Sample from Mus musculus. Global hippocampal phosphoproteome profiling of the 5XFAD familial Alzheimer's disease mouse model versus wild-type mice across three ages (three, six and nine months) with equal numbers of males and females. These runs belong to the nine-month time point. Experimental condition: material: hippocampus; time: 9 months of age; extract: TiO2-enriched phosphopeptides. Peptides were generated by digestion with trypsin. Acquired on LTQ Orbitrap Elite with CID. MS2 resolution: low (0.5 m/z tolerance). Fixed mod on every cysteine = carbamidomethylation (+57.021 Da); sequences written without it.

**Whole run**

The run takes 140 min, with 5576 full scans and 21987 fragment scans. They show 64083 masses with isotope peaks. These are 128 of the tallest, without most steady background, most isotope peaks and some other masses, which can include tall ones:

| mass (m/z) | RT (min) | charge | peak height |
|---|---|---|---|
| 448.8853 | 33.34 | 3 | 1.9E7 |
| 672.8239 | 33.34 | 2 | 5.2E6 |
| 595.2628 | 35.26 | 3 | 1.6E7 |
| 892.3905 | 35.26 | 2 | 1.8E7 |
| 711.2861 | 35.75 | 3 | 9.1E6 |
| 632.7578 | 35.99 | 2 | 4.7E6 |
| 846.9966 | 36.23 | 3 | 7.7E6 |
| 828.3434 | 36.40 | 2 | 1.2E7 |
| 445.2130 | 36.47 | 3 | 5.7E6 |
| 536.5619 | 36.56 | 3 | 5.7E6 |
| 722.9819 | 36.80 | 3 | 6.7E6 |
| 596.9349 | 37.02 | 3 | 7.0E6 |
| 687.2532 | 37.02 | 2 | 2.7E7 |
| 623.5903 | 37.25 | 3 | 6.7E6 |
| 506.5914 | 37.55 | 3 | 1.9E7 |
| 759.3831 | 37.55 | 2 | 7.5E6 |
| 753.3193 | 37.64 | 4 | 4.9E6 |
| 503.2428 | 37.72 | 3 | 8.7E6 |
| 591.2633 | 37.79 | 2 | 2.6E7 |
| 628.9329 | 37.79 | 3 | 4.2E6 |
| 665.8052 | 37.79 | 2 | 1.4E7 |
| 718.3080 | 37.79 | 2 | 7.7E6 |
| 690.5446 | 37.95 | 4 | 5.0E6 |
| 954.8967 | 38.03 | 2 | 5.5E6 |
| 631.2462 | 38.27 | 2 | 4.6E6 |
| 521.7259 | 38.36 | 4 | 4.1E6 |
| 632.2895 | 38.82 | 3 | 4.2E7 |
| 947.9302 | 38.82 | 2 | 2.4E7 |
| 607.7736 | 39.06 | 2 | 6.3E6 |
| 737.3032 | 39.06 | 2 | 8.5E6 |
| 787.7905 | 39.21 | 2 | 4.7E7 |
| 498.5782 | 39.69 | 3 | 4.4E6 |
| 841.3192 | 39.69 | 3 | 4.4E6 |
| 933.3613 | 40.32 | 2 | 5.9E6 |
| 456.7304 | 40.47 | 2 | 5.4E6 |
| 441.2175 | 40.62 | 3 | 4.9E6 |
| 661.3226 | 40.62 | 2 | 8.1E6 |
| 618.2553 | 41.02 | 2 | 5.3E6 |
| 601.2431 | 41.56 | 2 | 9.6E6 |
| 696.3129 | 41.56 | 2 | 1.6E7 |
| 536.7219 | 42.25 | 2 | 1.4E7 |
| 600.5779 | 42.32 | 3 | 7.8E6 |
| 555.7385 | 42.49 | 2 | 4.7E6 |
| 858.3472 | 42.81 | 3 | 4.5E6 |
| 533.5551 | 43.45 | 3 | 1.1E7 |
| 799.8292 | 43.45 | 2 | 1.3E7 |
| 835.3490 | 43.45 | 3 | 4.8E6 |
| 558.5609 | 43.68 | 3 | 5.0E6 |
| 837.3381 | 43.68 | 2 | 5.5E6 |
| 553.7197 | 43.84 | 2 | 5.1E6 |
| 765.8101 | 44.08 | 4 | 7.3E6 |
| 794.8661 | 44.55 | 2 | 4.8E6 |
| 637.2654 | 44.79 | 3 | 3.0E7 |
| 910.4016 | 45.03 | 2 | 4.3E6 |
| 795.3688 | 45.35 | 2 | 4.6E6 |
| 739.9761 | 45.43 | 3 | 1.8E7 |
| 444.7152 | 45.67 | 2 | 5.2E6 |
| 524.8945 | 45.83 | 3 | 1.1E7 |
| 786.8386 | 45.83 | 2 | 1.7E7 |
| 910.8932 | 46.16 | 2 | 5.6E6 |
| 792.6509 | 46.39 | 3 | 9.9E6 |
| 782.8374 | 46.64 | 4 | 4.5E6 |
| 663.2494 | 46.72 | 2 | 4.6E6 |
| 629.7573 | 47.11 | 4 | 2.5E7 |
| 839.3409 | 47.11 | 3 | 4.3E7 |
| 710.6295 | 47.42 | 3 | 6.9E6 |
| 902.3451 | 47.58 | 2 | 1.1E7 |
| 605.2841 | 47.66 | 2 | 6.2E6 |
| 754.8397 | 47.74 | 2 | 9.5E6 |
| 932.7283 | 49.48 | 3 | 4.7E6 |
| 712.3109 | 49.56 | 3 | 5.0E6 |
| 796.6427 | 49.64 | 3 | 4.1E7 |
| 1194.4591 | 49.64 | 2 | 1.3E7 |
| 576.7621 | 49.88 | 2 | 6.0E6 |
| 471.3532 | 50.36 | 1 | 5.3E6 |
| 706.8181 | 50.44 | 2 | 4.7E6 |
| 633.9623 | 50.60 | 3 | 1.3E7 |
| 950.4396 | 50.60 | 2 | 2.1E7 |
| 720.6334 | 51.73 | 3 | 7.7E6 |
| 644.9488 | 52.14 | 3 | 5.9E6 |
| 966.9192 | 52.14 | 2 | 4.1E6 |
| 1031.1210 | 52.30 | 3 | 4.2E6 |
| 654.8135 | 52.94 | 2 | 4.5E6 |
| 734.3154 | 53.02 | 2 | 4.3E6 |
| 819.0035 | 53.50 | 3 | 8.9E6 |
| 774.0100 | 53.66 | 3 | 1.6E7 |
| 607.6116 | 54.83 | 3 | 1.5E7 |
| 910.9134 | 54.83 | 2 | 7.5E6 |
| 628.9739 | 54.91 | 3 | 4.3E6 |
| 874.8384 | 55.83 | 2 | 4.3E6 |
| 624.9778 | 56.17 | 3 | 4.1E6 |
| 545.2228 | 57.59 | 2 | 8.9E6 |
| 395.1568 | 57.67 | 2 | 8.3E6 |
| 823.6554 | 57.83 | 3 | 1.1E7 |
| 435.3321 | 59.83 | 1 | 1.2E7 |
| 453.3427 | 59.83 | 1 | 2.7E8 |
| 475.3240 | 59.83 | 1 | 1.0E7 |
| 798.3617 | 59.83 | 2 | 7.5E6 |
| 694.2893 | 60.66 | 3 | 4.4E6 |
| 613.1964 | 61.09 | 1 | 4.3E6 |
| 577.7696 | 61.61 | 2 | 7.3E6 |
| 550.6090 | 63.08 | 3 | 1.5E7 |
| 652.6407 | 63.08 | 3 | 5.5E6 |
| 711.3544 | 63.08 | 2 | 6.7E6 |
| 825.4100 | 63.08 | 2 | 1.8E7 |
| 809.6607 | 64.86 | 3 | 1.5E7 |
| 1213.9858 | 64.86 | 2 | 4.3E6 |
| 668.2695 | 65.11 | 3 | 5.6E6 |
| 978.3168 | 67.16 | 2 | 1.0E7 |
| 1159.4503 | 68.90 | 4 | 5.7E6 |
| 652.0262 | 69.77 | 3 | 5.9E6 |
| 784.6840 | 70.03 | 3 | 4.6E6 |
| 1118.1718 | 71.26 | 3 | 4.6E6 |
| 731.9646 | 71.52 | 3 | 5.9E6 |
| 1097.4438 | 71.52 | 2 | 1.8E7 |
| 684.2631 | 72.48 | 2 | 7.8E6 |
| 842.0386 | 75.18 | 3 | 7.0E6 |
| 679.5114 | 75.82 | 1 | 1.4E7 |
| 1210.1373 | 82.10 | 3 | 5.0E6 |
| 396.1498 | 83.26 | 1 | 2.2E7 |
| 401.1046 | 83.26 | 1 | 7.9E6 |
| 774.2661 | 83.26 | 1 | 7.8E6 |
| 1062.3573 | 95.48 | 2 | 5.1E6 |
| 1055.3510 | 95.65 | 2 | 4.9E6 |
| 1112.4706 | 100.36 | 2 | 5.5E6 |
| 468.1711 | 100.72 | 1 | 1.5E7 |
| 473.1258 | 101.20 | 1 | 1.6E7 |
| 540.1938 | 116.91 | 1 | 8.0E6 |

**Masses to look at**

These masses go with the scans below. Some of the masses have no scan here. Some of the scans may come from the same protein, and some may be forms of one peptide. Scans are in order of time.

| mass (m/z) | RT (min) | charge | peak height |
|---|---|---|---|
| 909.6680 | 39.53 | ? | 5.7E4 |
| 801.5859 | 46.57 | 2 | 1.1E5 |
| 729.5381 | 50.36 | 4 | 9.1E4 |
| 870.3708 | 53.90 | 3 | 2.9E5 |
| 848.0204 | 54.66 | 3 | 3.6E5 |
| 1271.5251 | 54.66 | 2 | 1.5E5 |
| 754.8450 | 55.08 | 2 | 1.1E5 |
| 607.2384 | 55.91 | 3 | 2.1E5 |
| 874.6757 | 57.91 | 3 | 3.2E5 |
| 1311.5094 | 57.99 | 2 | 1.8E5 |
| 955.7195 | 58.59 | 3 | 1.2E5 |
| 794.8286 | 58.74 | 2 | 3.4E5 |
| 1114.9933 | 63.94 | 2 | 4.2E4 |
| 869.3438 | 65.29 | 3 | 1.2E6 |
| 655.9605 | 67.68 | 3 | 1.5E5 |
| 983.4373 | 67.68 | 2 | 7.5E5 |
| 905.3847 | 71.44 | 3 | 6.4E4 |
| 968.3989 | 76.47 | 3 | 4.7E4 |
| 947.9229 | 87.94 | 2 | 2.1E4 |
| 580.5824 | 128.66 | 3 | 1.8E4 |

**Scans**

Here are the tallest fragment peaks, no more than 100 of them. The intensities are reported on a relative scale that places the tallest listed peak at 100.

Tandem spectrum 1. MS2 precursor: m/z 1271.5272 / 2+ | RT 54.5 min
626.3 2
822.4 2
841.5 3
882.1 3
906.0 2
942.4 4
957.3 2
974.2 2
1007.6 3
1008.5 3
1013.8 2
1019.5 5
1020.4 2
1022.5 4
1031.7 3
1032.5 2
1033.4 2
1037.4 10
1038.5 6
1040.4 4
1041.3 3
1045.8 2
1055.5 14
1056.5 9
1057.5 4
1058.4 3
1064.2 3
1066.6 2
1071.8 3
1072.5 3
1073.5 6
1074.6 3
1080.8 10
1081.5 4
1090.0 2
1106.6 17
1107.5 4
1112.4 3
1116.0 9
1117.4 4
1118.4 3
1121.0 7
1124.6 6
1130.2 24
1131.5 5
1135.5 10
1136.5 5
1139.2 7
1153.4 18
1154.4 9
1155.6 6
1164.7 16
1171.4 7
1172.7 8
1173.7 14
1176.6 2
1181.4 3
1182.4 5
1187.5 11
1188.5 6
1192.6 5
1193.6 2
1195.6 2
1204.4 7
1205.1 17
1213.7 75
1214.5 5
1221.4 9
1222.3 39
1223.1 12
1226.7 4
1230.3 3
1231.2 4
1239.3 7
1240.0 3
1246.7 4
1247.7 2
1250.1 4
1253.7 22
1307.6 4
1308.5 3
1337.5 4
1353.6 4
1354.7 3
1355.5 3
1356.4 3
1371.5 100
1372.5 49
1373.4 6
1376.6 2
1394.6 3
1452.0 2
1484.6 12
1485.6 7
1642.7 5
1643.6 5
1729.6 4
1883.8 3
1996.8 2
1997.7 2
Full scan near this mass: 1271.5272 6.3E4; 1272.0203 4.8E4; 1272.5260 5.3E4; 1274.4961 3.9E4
Interpreted peaks: 957.3: b9+; 1073.5: b11-H3PO4+; 1074.6: b11-H3PO4+ M+1; 1090.0: b22-H3PO4++; 1130.2: y10+; 1153.4: b11-H2O+; 1164.7: y22++; 1171.4: b11+; 1187.5: y11+; 1188.5: y11+ M+1; 1221.4: y23++; 1222.3: parent-H3PO4++; 1337.5: b13-H2O+; 1353.6: y13-H2O+; 1354.7: y13-H2O+ M+1; 1355.5: b13+; 1371.5: y13+; 1372.5: y13+ M+1; 1394.6: b14-H2O+; 1484.6: y14+; 1485.6: y14+ M+1; 1642.7: y16+; 1643.6: y16+ M+1; 1729.6: y17+; 1883.8: b19-H2O+
Likeliest peptide: TLSQSS[Phospho]ESGTLPSGPPGHTM[Oxidation]EVSC
Probability correct: 0.55
Other candidates: TLSQS[Phospho]SESGTLPSGPPGHTM[Oxidation]EVSC, 0.35; TLSQSSES[Phospho]GTLPSGPPGHTM[Oxidation]EVSC, 0.05
Protein: Protein NDRG2 (Ndrg2, Q9QYG0)

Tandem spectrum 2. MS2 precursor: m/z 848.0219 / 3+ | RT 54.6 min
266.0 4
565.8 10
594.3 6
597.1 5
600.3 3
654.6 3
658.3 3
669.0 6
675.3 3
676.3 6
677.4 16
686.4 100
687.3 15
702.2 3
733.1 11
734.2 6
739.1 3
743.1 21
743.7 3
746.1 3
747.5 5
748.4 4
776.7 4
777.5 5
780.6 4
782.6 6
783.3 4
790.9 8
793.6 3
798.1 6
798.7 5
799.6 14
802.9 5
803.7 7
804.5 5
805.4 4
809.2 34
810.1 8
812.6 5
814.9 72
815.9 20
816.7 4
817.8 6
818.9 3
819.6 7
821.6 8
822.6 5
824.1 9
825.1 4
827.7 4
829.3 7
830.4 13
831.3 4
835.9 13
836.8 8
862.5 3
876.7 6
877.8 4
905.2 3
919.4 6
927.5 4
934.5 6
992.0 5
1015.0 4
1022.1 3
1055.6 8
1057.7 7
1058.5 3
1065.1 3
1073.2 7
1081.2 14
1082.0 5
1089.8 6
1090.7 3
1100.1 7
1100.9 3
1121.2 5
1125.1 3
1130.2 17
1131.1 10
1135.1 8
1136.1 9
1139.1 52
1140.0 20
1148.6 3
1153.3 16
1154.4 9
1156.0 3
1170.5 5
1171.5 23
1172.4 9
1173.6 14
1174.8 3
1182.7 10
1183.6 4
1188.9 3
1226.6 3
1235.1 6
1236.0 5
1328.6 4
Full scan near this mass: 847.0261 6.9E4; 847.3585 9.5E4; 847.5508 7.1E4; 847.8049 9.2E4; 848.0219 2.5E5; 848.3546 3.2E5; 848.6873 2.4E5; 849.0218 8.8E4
Interpreted peaks: 266.0: y2+; 565.8: y10++; 597.1: b5+; 677.4: y13-H2O++; 686.4: y13++; 743.1: y14++; 814.9: parent-H3PO4+++; 1081.2: y21++; 1130.2: b22-H2O++ or y10+; 1139.1: b22++; 1171.5: b11+; 1172.4: b11+ M+1; 1173.6: b23-H2O++; 1182.7: b23++
Likeliest peptide: TLS[Phospho]QSSESGTLPSGPPGHTM[Oxidation]EVSC
Probability correct: 0.30
Other candidates: T[Phospho]LSQSSESGTLPSGPPGHTM[Oxidation]EVSC, 0.25; TLSQS[Phospho]SESGTLPSGPPGHTM[Oxidation]EVSC, 0.20; TLSQSSES[Phospho]GTLPSGPPGHTM[Oxidation]EVSC, 0.15
Protein: Protein NDRG2 (Ndrg2, Q9QYG0)

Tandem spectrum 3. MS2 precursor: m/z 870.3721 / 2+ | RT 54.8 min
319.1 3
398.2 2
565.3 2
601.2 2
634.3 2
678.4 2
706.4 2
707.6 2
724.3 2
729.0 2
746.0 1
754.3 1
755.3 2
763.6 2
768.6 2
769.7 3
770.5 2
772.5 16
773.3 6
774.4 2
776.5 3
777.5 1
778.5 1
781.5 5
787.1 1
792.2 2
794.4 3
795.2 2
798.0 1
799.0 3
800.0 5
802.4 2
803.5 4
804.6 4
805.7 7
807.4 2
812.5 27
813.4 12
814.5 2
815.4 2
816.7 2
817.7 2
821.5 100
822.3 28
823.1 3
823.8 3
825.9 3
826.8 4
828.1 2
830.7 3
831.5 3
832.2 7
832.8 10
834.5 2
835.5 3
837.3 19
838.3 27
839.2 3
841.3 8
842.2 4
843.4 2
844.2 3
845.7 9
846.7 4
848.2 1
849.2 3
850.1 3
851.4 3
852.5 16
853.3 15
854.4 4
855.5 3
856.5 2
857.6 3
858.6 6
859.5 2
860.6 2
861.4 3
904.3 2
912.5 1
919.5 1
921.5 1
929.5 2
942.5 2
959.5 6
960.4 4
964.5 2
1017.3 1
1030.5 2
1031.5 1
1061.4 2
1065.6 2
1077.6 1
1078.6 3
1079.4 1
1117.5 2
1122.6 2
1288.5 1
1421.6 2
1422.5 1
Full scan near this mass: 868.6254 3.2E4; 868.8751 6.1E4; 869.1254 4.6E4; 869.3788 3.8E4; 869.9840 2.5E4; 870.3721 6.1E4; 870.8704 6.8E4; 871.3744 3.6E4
Interpreted peaks: 319.1: y3+; 398.2: b4-H3PO4+; 565.3: b5-H3PO4+; 678.4: b6-H3PO4+; 821.5: parent-H3PO4++
Likeliest peptide: S[Phospho]RTAS[Phospho]LTSAASIDGSR
Probability correct: 0.50
Other candidates: SRT[Phospho]AS[Phospho]LTSAASIDGSR, 0.30
Protein: Protein NDRG2 (Ndrg2, Q9QYG0), if the peptide is right

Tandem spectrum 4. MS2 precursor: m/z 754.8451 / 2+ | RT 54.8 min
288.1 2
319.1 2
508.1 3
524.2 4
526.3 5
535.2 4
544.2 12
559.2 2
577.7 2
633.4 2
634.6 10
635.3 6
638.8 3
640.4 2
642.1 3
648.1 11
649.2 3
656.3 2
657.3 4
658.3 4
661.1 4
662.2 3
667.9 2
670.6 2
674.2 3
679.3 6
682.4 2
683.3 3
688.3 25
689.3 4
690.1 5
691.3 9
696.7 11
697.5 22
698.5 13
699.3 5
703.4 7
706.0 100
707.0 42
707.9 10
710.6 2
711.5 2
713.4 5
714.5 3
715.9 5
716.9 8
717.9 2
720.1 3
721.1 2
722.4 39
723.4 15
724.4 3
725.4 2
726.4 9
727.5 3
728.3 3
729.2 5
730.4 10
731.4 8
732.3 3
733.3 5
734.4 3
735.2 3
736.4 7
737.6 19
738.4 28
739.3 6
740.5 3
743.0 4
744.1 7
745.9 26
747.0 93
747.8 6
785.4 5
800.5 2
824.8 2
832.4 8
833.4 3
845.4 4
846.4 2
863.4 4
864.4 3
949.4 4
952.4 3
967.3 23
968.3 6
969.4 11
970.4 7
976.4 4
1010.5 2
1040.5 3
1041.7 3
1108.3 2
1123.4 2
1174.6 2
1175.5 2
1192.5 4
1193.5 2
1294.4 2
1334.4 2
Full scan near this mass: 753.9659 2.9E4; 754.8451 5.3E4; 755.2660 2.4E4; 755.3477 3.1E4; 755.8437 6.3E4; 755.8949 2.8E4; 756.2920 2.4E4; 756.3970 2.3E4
Interpreted peaks: 288.1: y2+; 656.3: y6+; 706.0: parent-H3PO4++; 713.4: y7+; 714.5: y7+ M+1; 745.9: parent-H2O++; 800.5: y8+; 1010.5: b15-H3PO4+; 1040.5: y12-H3PO4+; 1041.7: y12-H3PO4+ M+1; 1123.4: b16-H3PO4+; 1334.4: b17+
Likeliest peptide: AGGGAGGS[Phospho]GGSGPSAILR
Probability correct: 0.75
Other candidates: AGGGAGGSGGSGPS[Phospho]AILR, 0.10; AGGGAGGSGGS[Phospho]GPSAILR, 0.10
Protein: Voltage-dependent calcium channel gamma-8 subunit (Cacng8, Q8VHW2)

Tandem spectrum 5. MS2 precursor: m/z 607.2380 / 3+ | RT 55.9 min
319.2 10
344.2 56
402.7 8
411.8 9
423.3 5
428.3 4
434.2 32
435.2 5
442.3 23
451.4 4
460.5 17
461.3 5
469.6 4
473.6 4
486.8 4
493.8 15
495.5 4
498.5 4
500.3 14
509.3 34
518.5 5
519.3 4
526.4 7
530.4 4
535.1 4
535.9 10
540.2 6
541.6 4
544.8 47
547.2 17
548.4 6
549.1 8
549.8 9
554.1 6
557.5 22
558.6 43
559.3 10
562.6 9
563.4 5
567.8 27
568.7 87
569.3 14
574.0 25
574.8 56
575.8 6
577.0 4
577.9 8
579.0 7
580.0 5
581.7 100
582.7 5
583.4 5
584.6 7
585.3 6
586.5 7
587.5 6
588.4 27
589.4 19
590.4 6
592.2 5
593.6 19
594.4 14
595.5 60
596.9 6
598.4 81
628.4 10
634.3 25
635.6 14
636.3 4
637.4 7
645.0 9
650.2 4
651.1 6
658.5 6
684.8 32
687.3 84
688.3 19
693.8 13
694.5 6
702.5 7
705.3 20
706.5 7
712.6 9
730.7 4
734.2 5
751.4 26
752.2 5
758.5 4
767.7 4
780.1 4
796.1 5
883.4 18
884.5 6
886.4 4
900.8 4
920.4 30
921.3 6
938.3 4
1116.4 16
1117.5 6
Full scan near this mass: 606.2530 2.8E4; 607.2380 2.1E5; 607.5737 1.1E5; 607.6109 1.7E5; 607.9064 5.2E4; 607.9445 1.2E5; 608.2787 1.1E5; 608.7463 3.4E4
Interpreted peaks: -
Likeliest peptide: none found

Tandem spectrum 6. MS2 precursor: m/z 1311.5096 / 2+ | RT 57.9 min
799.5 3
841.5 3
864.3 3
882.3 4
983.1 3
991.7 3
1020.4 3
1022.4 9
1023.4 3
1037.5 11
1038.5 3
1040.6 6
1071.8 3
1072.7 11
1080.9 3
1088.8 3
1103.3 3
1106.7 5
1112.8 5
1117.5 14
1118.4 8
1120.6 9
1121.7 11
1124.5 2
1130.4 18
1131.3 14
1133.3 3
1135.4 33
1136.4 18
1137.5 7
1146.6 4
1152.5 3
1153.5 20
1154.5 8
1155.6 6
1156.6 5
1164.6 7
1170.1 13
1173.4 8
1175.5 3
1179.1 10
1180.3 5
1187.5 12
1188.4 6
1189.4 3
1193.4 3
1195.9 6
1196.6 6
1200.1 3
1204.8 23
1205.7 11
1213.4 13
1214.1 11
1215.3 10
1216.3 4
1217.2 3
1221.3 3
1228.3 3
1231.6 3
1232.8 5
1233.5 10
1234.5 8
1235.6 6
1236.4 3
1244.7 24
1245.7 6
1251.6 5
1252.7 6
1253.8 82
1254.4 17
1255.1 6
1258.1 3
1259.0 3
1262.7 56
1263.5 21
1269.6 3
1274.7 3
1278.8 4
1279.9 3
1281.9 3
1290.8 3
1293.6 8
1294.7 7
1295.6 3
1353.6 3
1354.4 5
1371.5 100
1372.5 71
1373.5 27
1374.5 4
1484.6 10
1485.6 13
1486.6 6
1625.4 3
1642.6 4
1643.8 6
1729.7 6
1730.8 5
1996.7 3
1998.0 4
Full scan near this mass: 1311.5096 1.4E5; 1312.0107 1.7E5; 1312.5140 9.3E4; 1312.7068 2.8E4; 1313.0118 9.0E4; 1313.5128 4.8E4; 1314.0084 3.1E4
Interpreted peaks: 882.3: b8-H3PO4+; 1020.4: b9-NH3+; 1037.5: b9+; 1038.5: b9+ M+1; 1040.6: b10-H3PO4+; 1130.4: y10+; 1131.3: y10+ M+1; 1153.5: b11-H3PO4+; 1154.5: b11-H3PO4+ M+1; 1179.1: b22++; 1187.5: y11+; 1188.4: y11+ M+1; 1204.8: y22++; 1233.5: b11-H2O+; 1251.6: b11+; 1262.7: parent-H3PO4++; 1353.6: y13-H2O+; 1371.5: y13+; 1372.5: y13+ M+1; 1484.6: y14+; 1642.6: y16+; 1729.7: y17+; 1730.8: y17+ M+1
Likeliest peptide: TLSQS[Phospho]S[Phospho]ESGTLPSGPPGHTM[Oxidation]EVSC
Probability correct: 0.25
Other candidates: TLS[Phospho]QSS[Phospho]ESGTLPSGPPGHTM[Oxidation]EVSC, 0.20; TLS[Phospho]QS[Phospho]SESGTLPSGPPGHTM[Oxidation]EVSC, 0.15; T[Phospho]LSQSS[Phospho]ESGTLPSGPPGHTM[Oxidation]EVSC, 0.10
Protein: Protein NDRG2 (Ndrg2, Q9QYG0), if the peptide is right

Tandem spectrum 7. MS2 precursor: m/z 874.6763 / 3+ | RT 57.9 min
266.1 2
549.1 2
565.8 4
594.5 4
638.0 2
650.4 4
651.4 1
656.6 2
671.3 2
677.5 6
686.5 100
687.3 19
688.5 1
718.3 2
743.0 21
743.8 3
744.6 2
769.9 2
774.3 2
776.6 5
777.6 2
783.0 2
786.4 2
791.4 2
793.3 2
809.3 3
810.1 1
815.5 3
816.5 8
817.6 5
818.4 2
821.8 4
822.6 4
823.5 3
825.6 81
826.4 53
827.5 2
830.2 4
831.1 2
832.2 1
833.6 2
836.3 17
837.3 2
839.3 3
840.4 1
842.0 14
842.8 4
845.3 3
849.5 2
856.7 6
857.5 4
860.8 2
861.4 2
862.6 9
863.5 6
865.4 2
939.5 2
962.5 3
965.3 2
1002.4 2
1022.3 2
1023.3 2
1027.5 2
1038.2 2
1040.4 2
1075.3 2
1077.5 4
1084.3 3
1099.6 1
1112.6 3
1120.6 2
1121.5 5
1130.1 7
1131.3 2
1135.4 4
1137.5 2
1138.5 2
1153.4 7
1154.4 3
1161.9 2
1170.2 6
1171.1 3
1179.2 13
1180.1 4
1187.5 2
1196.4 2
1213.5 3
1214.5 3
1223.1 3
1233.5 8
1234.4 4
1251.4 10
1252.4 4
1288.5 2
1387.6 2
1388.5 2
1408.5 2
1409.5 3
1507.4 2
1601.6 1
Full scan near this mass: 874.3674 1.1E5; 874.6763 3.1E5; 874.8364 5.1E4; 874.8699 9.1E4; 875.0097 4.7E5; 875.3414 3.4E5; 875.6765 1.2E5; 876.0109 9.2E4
Interpreted peaks: 565.8: y10++; 686.5: y13++; 718.3: b13++; 743.0: y14++; 821.8: y16++; 842.0: parent-H3PO4+++; 1040.4: b10-H3PO4+; 1130.1: b22-H3PO4++; 1138.5: b10+; 1153.4: b11-H3PO4+; 1154.4: b11-H3PO4+ M+1; 1179.2: b22++; 1233.5: b11-H2O+; 1251.4: b11+; 1252.4: b11+ M+1
Likeliest peptide: T[Phospho]LS[Phospho]QSSESGTLPSGPPGHTM[Oxidation]EVSC
Probability correct: 0.20
Other candidates: TLSQS[Phospho]S[Phospho]ESGTLPSGPPGHTM[Oxidation]EVSC, 0.20; TLS[Phospho]QS[Phospho]SESGTLPSGPPGHTM[Oxidation]EVSC, 0.10; TLS[Phospho]QSS[Phospho]ESGTLPSGPPGHTM[Oxidation]EVSC, 0.10
Protein: Protein NDRG2 (Ndrg2, Q9QYG0), if the peptide is right

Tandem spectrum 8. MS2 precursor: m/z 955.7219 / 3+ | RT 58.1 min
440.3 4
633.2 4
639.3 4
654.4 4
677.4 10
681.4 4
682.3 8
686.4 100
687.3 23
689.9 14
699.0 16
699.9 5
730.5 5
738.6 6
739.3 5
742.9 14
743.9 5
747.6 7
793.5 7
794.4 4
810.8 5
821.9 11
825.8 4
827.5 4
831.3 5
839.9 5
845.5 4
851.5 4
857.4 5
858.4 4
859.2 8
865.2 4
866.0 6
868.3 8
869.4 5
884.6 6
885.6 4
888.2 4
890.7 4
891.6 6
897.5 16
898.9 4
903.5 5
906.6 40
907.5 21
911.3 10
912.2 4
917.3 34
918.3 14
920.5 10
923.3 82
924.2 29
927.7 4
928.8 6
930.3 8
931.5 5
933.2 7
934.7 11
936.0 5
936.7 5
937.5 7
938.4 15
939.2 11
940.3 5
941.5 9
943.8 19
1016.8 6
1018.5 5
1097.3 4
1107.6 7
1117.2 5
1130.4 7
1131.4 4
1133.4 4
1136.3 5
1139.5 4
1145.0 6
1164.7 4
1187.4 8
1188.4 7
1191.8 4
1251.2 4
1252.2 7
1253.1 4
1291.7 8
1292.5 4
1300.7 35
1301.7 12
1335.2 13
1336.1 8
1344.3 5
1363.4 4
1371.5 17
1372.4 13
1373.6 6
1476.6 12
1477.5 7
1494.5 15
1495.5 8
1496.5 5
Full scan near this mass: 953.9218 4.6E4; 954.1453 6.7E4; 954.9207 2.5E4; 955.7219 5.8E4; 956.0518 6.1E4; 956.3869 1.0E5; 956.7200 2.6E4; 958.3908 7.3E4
Interpreted peaks: 677.4: y13-H2O++ or a5+; 686.4: y13++; 699.0: b13-H3PO4++; 742.9: y14++; 793.5: y15++; 821.9: y16++; 839.9: b15++; 917.3: b17++; 920.5: b7+; 923.3: parent-H3PO4+++; 1130.4: y10+; 1131.4: y10+ M+1; 1136.3: b9+; 1187.4: y11+; 1188.4: y11+ M+1; 1291.7: b24-H2O++; 1300.7: b24++; 1335.2: b25-H2O++; 1371.5: y13+; 1372.4: y13+ M+1; 1476.6: b13-H2O+; 1477.5: b13-H2O+ M+1; 1494.5: b13+; 1495.5: b13+ M+1
Likeliest peptide: S[Phospho]RTLS[Phospho]QSSESGTLPSGPPGHTM[Oxidation]EVSC
Probability correct: 0.20
Other candidates: SRTLS[Phospho]QS[Phospho]SESGTLPSGPPGHTM[Oxidation]EVSC, 0.20; SRT[Phospho]LS[Phospho]QSSESGTLPSGPPGHTM[Oxidation]EVSC, 0.15; S[Phospho]RTLSQS[Phospho]SESGTLPSGPPGHTM[Oxidation]EVSC, 0.10
Protein: Protein NDRG2 (Ndrg2, Q9QYG0), if the peptide is right

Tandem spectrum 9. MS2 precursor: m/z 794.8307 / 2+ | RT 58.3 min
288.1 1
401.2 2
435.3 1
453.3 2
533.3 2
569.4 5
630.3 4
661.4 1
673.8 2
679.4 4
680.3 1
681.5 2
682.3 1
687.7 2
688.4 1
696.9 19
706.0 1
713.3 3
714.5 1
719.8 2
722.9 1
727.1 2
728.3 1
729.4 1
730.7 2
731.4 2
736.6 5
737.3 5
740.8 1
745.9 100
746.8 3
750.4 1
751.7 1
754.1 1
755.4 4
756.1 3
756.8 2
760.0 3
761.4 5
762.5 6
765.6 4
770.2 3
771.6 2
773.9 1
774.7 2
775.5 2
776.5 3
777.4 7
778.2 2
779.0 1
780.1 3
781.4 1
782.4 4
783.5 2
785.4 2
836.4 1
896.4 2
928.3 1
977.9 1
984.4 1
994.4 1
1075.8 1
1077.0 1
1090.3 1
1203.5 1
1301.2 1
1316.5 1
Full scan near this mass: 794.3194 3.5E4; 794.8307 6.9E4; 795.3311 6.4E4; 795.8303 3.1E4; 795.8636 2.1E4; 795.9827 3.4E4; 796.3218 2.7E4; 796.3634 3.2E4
Interpreted peaks: 401.2: y3+; 730.7: y16++; 745.9: parent-H3PO4++; 755.4: b12-H3PO4+; 776.5: y7-NH3+; 782.4: y8-H3PO4+; 783.5: y8-H3PO4+ M+1; 1203.5: b16-H3PO4+
Likeliest peptide: AGGGAGGS[Phospho]GGSGPS[Phospho]AILR
Probability correct: 0.70
Other candidates: AGGGAGGS[Phospho]GGS[Phospho]GPSAILR, 0.20
Protein: Voltage-dependent calcium channel gamma-8 subunit (Cacng8, Q8VHW2)

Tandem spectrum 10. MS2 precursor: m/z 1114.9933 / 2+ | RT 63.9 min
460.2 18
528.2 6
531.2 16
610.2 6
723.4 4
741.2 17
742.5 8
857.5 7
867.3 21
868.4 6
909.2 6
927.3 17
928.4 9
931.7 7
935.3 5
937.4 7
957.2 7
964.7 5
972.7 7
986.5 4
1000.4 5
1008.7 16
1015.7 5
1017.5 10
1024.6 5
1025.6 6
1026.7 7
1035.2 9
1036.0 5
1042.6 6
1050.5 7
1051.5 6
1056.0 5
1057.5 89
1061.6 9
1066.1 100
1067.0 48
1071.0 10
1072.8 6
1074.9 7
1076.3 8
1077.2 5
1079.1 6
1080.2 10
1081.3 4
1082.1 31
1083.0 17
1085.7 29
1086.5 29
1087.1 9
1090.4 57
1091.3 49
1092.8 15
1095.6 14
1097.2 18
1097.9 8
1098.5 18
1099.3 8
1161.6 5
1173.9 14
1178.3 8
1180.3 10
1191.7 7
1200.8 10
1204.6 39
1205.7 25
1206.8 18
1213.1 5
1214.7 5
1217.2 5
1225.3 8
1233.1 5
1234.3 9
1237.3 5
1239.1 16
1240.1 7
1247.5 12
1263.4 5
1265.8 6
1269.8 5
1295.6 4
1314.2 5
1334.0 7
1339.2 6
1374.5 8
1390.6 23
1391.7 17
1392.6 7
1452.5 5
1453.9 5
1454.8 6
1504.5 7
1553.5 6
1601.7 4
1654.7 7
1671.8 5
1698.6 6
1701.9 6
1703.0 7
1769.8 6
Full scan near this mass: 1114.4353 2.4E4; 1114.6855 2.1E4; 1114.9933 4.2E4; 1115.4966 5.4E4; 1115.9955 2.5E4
Interpreted peaks: 460.2: y4+; 528.2: b4+; 531.2: y5+; 741.2: b7-H3PO4+; 857.5: y8+; 927.3: b9-H3PO4+; 928.4: b9-H3PO4+ M+1; 1024.6: b10-H3PO4+; 1035.2: y19++; 1066.1: parent-H3PO4++; 1090.4: y10-NH3+; 1091.3: y10-NH3+ M+1; 1204.6: y11+; 1205.7: y11+ M+1; 1390.6: y13+; 1391.7: y13+ M+1; 1671.8: b16-H3PO4+; 1698.6: b15+; 1701.9: y16+; 1703.0: y16+ M+1; 1769.8: b16+
Likeliest peptide: CAES[Phospho]PTLGEPSYVQVAPESK
Probability correct: 0.90
Other candidates: CAESPT[Phospho]LGEPSYVQVAPESK, 0.05
Protein: Frmpd3 (Frmpd3, A0A3G0YW97)

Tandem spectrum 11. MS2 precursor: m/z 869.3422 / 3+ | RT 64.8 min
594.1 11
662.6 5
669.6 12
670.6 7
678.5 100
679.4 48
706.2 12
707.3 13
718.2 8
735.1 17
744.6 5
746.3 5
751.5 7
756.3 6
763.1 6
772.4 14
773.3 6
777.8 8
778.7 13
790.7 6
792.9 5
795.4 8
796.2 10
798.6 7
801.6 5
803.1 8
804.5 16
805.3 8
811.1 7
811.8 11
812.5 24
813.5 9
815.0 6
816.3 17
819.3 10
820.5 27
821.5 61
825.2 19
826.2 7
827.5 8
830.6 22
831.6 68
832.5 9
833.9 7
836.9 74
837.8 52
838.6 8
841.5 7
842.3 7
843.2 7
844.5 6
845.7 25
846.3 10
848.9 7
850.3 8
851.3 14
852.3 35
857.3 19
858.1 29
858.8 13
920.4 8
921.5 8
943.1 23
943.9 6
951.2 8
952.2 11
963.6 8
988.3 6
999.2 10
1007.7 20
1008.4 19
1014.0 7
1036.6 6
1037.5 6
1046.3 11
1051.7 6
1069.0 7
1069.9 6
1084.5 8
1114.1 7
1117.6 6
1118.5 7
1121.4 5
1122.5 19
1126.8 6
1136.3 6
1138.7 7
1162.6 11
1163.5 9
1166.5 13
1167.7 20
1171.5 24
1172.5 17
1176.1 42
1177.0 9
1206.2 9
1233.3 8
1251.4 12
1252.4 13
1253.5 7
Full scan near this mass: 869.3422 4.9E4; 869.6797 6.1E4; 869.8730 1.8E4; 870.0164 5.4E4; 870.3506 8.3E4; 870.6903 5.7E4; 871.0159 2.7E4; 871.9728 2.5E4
Interpreted peaks: 669.6: b13-H3PO4++ or y13-H2O++; 678.5: y13++; 735.1: y14++; 836.9: parent-H3PO4+++; 857.3: y17++; 920.4: y8+; 1171.5: y11+; 1172.5: y11+ M+1; 1251.4: b11+
Likeliest peptide: T[Phospho]LSQS[Phospho]SESGTLPSGPPGHTMEVSC
Probability correct: 0.15
Other candidates: T[Phospho]LS[Phospho]QSSESGTLPSGPPGHTMEVSC, 0.10; TLS[Phospho]QS[Phospho]SESGTLPSGPPGHTMEVSC, 0.10; T[Phospho]LSQSS[Phospho]ESGTLPSGPPGHTMEVSC, 0.10
Protein: Protein NDRG2 (Ndrg2, Q9QYG0), if the peptide is right

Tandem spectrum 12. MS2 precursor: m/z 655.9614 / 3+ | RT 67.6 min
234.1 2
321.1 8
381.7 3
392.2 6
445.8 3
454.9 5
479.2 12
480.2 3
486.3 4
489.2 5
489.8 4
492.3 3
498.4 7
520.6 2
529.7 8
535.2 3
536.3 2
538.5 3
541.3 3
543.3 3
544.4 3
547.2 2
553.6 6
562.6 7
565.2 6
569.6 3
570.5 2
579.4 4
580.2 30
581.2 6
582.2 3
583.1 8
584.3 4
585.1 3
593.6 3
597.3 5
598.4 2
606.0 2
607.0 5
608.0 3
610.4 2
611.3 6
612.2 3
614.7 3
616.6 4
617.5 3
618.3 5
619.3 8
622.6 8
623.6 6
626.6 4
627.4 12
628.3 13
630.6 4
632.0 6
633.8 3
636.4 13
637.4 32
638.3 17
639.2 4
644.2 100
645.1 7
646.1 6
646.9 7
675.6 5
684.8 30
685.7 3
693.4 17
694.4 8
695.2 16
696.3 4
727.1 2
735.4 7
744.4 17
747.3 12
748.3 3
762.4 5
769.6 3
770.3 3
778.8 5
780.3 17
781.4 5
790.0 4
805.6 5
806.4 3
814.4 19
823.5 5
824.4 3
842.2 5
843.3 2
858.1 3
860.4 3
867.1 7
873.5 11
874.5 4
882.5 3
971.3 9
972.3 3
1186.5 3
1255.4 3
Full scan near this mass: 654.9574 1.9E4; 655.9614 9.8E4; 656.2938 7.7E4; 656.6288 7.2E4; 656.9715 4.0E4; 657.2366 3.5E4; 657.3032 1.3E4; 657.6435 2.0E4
Interpreted peaks: 234.1: y2+; 321.1: y3+; 392.2: y4+; 479.2: y5+; 480.2: y5+ M+1; 529.7: b9++; 580.2: y6+; 581.2: y6+ M+1; 597.3: b6-H3PO4+; 598.4: b6-H3PO4+ M+1; 627.4: y12-H2O++; 628.3: b11-H2O++; 636.4: y12++; 637.4: b11++; 684.8: b12-H2O++; 693.4: y7+; 694.4: y7+ M+1; 695.2: b6+; 696.3: b6+ M+1; 744.4: b13++ or b7-H3PO4+; 762.4: y8-H2O+; 780.3: y8+; 781.4: y8+ M+1; 814.4: b15-H2O++; 842.2: b7+; 843.3: b7+ M+1; 873.5: y16-H2O++ or b8-H3PO4+; 971.3: b8+; 972.3: b8+ M+1; 1186.5: b10+
Likeliest peptide: TTS[Phospho]PDLFESQSLTSASSK
Probability correct: 0.85
Other candidates: T[Phospho]TSPDLFESQSLTSASSK, 0.05; TT[Phospho]SPDLFESQSLTSASSK, 0.05
Protein: MKIAA1065 protein (Epn2, Q69ZS5)

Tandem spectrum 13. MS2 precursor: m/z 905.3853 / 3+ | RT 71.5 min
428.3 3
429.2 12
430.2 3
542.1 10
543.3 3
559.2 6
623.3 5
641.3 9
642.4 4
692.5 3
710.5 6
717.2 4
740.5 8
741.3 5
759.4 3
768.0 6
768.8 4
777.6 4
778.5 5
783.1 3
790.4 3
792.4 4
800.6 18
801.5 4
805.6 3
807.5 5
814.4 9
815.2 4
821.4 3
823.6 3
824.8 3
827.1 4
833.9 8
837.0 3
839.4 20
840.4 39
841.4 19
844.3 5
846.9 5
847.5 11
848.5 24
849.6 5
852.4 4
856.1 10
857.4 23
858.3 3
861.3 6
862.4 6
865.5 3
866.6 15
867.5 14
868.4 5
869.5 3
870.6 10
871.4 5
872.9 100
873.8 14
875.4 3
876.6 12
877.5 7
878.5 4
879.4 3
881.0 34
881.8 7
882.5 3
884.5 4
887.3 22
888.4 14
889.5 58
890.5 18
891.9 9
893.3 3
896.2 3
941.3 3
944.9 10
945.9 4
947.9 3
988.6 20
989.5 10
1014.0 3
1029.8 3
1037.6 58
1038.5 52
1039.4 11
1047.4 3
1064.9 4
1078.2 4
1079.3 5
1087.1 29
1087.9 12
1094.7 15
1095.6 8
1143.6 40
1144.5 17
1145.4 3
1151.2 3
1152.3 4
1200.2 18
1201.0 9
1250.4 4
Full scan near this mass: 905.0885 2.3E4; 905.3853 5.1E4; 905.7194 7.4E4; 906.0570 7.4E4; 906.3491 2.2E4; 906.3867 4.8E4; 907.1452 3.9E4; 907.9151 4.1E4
Interpreted peaks: 429.2: b4+; 430.2: b4+ M+1; 542.1: y4+ or b5+; 641.3: b6+; 642.4: b6+ M+1; 710.5: b7-H2O+; 800.6: y20+++; 839.4: b8-H2O+; 856.1: b15++; 857.4: b8+; 858.3: b8+ M+1; 872.9: parent-H3PO4+++; 875.4: b16-H3PO4++; 881.0: y14++; 944.9: y16-H3PO4++; 988.6: y17-H3PO4++; 1037.6: y17++; 1087.1: y18++ or b19++; 1094.7: y19-H3PO4++; 1143.6: y19++; 1200.2: y20++
Likeliest peptide: DTVIIVSEPS[Phospho]EDEESHDLPS[Phospho]VTR
Probability correct: 0.20
Other candidates: DTVIIVSEPS[Phospho]EDEESHDLPSVT[Phospho]R, 0.20; DTVIIVS[Phospho]EPSEDEESHDLPS[Phospho]VTR, 0.15; DTVIIVS[Phospho]EPSEDEESHDLPSVT[Phospho]R, 0.10
Protein: SWI/SNF-related matrix-associated actin-dependent regulator of chromatin subfamily A containing DEAD/H box 1 (Smarcad1, Q04692), if the peptide is right

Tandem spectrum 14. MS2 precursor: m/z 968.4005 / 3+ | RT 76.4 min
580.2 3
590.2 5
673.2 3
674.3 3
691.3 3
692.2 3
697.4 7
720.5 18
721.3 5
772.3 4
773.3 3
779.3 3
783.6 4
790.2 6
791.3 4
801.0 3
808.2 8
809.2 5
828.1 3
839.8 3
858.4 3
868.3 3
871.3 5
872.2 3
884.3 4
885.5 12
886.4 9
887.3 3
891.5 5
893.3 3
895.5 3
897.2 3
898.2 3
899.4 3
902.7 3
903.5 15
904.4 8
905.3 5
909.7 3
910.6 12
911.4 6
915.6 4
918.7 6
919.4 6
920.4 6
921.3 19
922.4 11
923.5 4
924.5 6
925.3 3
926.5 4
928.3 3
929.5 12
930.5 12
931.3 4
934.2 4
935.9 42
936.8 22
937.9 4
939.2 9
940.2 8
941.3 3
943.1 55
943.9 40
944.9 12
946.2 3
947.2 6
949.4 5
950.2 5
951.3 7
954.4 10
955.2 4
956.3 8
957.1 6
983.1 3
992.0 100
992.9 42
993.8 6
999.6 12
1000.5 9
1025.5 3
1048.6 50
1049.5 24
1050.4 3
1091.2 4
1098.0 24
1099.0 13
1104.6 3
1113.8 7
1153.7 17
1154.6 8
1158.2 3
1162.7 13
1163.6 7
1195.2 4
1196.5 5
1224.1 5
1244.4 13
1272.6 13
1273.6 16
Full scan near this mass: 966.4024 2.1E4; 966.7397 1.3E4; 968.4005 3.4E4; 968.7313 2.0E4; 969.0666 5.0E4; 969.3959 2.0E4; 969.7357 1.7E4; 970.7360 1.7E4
Interpreted peaks: 580.2: b6+; 590.2: y5+; 808.2: b8+; 809.2: b8+ M+1; 903.5: b9-H2O+; 904.4: b9-H2O+ M+1; 910.6: b17++ or y24+++; 921.3: b9+; 922.4: b9+ M+1; 935.9: parent-H3PO4+++; 943.1: y17-H3PO4++ or y16++; 954.4: y8-NH3+; 955.2: y8-NH3+ M+1; 992.0: y17++; 999.6: y18-H3PO4++; 1048.6: y18++; 1098.0: y19++; 1153.7: y20-H2O++ or y10-H3PO4+; 1162.7: y20++; 1244.4: y21++; 1272.6: y22++ or b24-H3PO4++
Likeliest peptide: SSGQGYEVIPDDFDAAS[Phospho]LDHEPCASR
Probability correct: 0.75
Other candidates: SSGQGYEVIPDDFDAASLDHEPCAS[Phospho]R, 0.25
Protein: Frmpd3 (Frmpd3, A0A3G0YW97)

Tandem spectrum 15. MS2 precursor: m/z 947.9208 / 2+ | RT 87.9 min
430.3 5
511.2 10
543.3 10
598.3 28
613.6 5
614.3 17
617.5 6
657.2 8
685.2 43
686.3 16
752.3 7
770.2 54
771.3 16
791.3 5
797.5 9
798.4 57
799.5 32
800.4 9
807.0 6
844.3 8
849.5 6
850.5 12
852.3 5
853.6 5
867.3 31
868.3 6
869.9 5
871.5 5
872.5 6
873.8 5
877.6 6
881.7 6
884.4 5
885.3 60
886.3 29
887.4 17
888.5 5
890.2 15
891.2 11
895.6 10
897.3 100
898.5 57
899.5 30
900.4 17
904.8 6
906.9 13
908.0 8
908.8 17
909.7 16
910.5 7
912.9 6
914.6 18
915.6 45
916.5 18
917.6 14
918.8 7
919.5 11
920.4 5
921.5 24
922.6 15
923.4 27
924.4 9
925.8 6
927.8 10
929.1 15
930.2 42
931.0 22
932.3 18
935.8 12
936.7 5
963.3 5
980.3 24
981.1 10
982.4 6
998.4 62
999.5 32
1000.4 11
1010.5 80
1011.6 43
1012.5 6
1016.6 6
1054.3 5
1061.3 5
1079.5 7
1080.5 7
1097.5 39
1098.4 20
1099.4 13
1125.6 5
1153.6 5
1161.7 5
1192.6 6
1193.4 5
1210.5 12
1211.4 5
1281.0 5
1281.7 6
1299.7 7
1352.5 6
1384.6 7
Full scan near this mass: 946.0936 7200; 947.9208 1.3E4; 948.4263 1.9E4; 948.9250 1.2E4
Interpreted peaks: -
Likeliest peptide: no peptide assigned

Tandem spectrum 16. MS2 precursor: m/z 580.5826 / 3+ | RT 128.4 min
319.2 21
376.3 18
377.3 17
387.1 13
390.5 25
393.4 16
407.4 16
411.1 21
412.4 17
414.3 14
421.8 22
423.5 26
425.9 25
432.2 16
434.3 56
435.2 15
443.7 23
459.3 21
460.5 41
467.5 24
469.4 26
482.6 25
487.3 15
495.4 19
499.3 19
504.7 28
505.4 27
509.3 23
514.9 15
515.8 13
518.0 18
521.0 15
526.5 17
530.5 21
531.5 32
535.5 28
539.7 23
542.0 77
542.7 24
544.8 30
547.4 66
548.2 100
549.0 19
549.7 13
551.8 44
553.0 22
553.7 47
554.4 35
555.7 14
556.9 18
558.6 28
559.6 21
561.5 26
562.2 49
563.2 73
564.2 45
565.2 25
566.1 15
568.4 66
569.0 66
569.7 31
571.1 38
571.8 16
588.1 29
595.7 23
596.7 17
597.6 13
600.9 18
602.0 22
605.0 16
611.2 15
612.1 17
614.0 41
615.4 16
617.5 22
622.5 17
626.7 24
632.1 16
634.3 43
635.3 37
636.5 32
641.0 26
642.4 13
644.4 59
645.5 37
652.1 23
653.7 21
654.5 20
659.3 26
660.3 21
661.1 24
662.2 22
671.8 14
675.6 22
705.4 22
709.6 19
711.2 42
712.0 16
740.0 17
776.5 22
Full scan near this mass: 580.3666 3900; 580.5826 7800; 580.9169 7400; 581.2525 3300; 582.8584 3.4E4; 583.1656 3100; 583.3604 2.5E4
Interpreted peaks: 319.2: y3+; 434.3: y4+; 435.2: y4+ M+1; 547.4: y5+; 548.2: parent-H3PO4+++; 553.7: b10++; 634.3: y6+; 705.4: y7+; 740.0: b14++; 776.5: y8+ or b6+
Likeliest peptide: S[Phospho]RTAS[Phospho]LTSAASIDGSR
Probability correct: 0.25
Other candidates: S[Phospho]RTASLTS[Phospho]AASIDGSR, 0.10; SRTAS[Phospho]LTS[Phospho]AASIDGSR, 0.10; SRT[Phospho]AS[Phospho]LTSAASIDGSR, 0.10
Protein: Protein NDRG2 (Ndrg2, Q9QYG0), if the peptide is right

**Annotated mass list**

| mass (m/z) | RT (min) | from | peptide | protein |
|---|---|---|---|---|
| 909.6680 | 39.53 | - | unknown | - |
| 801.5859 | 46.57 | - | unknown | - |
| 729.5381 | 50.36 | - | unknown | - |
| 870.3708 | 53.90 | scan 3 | S[Phospho]RTAS[Phospho]LTSAASIDGSR (uncertain) | Ndrg2, if the peptide is right |
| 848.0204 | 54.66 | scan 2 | TLS[Phospho]QSSESGTLPSGPPGHTM[Oxidation]EVSC (site uncertain) | Ndrg2 |
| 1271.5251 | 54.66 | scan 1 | TLSQSS[Phospho]ESGTLPSGPPGHTM[Oxidation]EVSC (site uncertain) | Ndrg2 |
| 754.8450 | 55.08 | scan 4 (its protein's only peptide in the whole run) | AGGGAGGS[Phospho]GGSGPSAILR (site uncertain) | Cacng8 (rests on one peptide) |
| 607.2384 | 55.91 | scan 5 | unknown | - |
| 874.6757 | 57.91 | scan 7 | T[Phospho]LS[Phospho]QSSESGTLPSGPPGHTM[Oxidation]EVSC (only a guess) | Ndrg2, if the peptide is right |
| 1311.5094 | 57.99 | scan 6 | TLSQS[Phospho]S[Phospho]ESGTLPSGPPGHTM[Oxidation]EVSC (only a guess) | Ndrg2, if the peptide is right |
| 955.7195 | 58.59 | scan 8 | S[Phospho]RTLS[Phospho]QSSESGTLPSGPPGHTM[Oxidation]EVSC (only a guess) | Ndrg2, if the peptide is right |
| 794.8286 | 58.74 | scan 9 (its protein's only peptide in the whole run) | AGGGAGGS[Phospho]GGSGPS[Phospho]AILR (site uncertain) | Cacng8 (rests on one peptide) |
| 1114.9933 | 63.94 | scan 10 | CAES[Phospho]PTLGEPSYVQVAPESK (site uncertain) | Frmpd3 |
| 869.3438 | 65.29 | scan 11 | T[Phospho]LSQS[Phospho]SESGTLPSGPPGHTMEVSC (only a guess) | Ndrg2, if the peptide is right |
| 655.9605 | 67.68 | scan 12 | TTS[Phospho]PDLFESQSLTSASSK (site uncertain) | Epn2 |
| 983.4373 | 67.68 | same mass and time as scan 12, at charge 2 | TTS[Phospho]PDLFESQSLTSASSK (site uncertain) | Epn2 |
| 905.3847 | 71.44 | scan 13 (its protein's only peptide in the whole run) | DTVIIVSEPS[Phospho]EDEESHDLPS[Phospho]VTR (only a guess) | Smarcad1, if the peptide is right (rests on one peptide) |
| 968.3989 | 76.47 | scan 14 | SSGQGYEVIPDDFDAAS[Phospho]LDHEPCASR (site uncertain) | Frmpd3 |
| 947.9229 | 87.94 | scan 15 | unknown | - |
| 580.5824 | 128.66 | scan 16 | S[Phospho]RTAS[Phospho]LTSAASIDGSR (only a guess) | Ndrg2, if the peptide is right |

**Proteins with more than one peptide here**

- Scans 10 and 14: 2 peptides of Frmpd3 (Frmpd3, A0A3G0YW97). These scans cover residues 571-596 and 1450-1469 of its 1777 residues.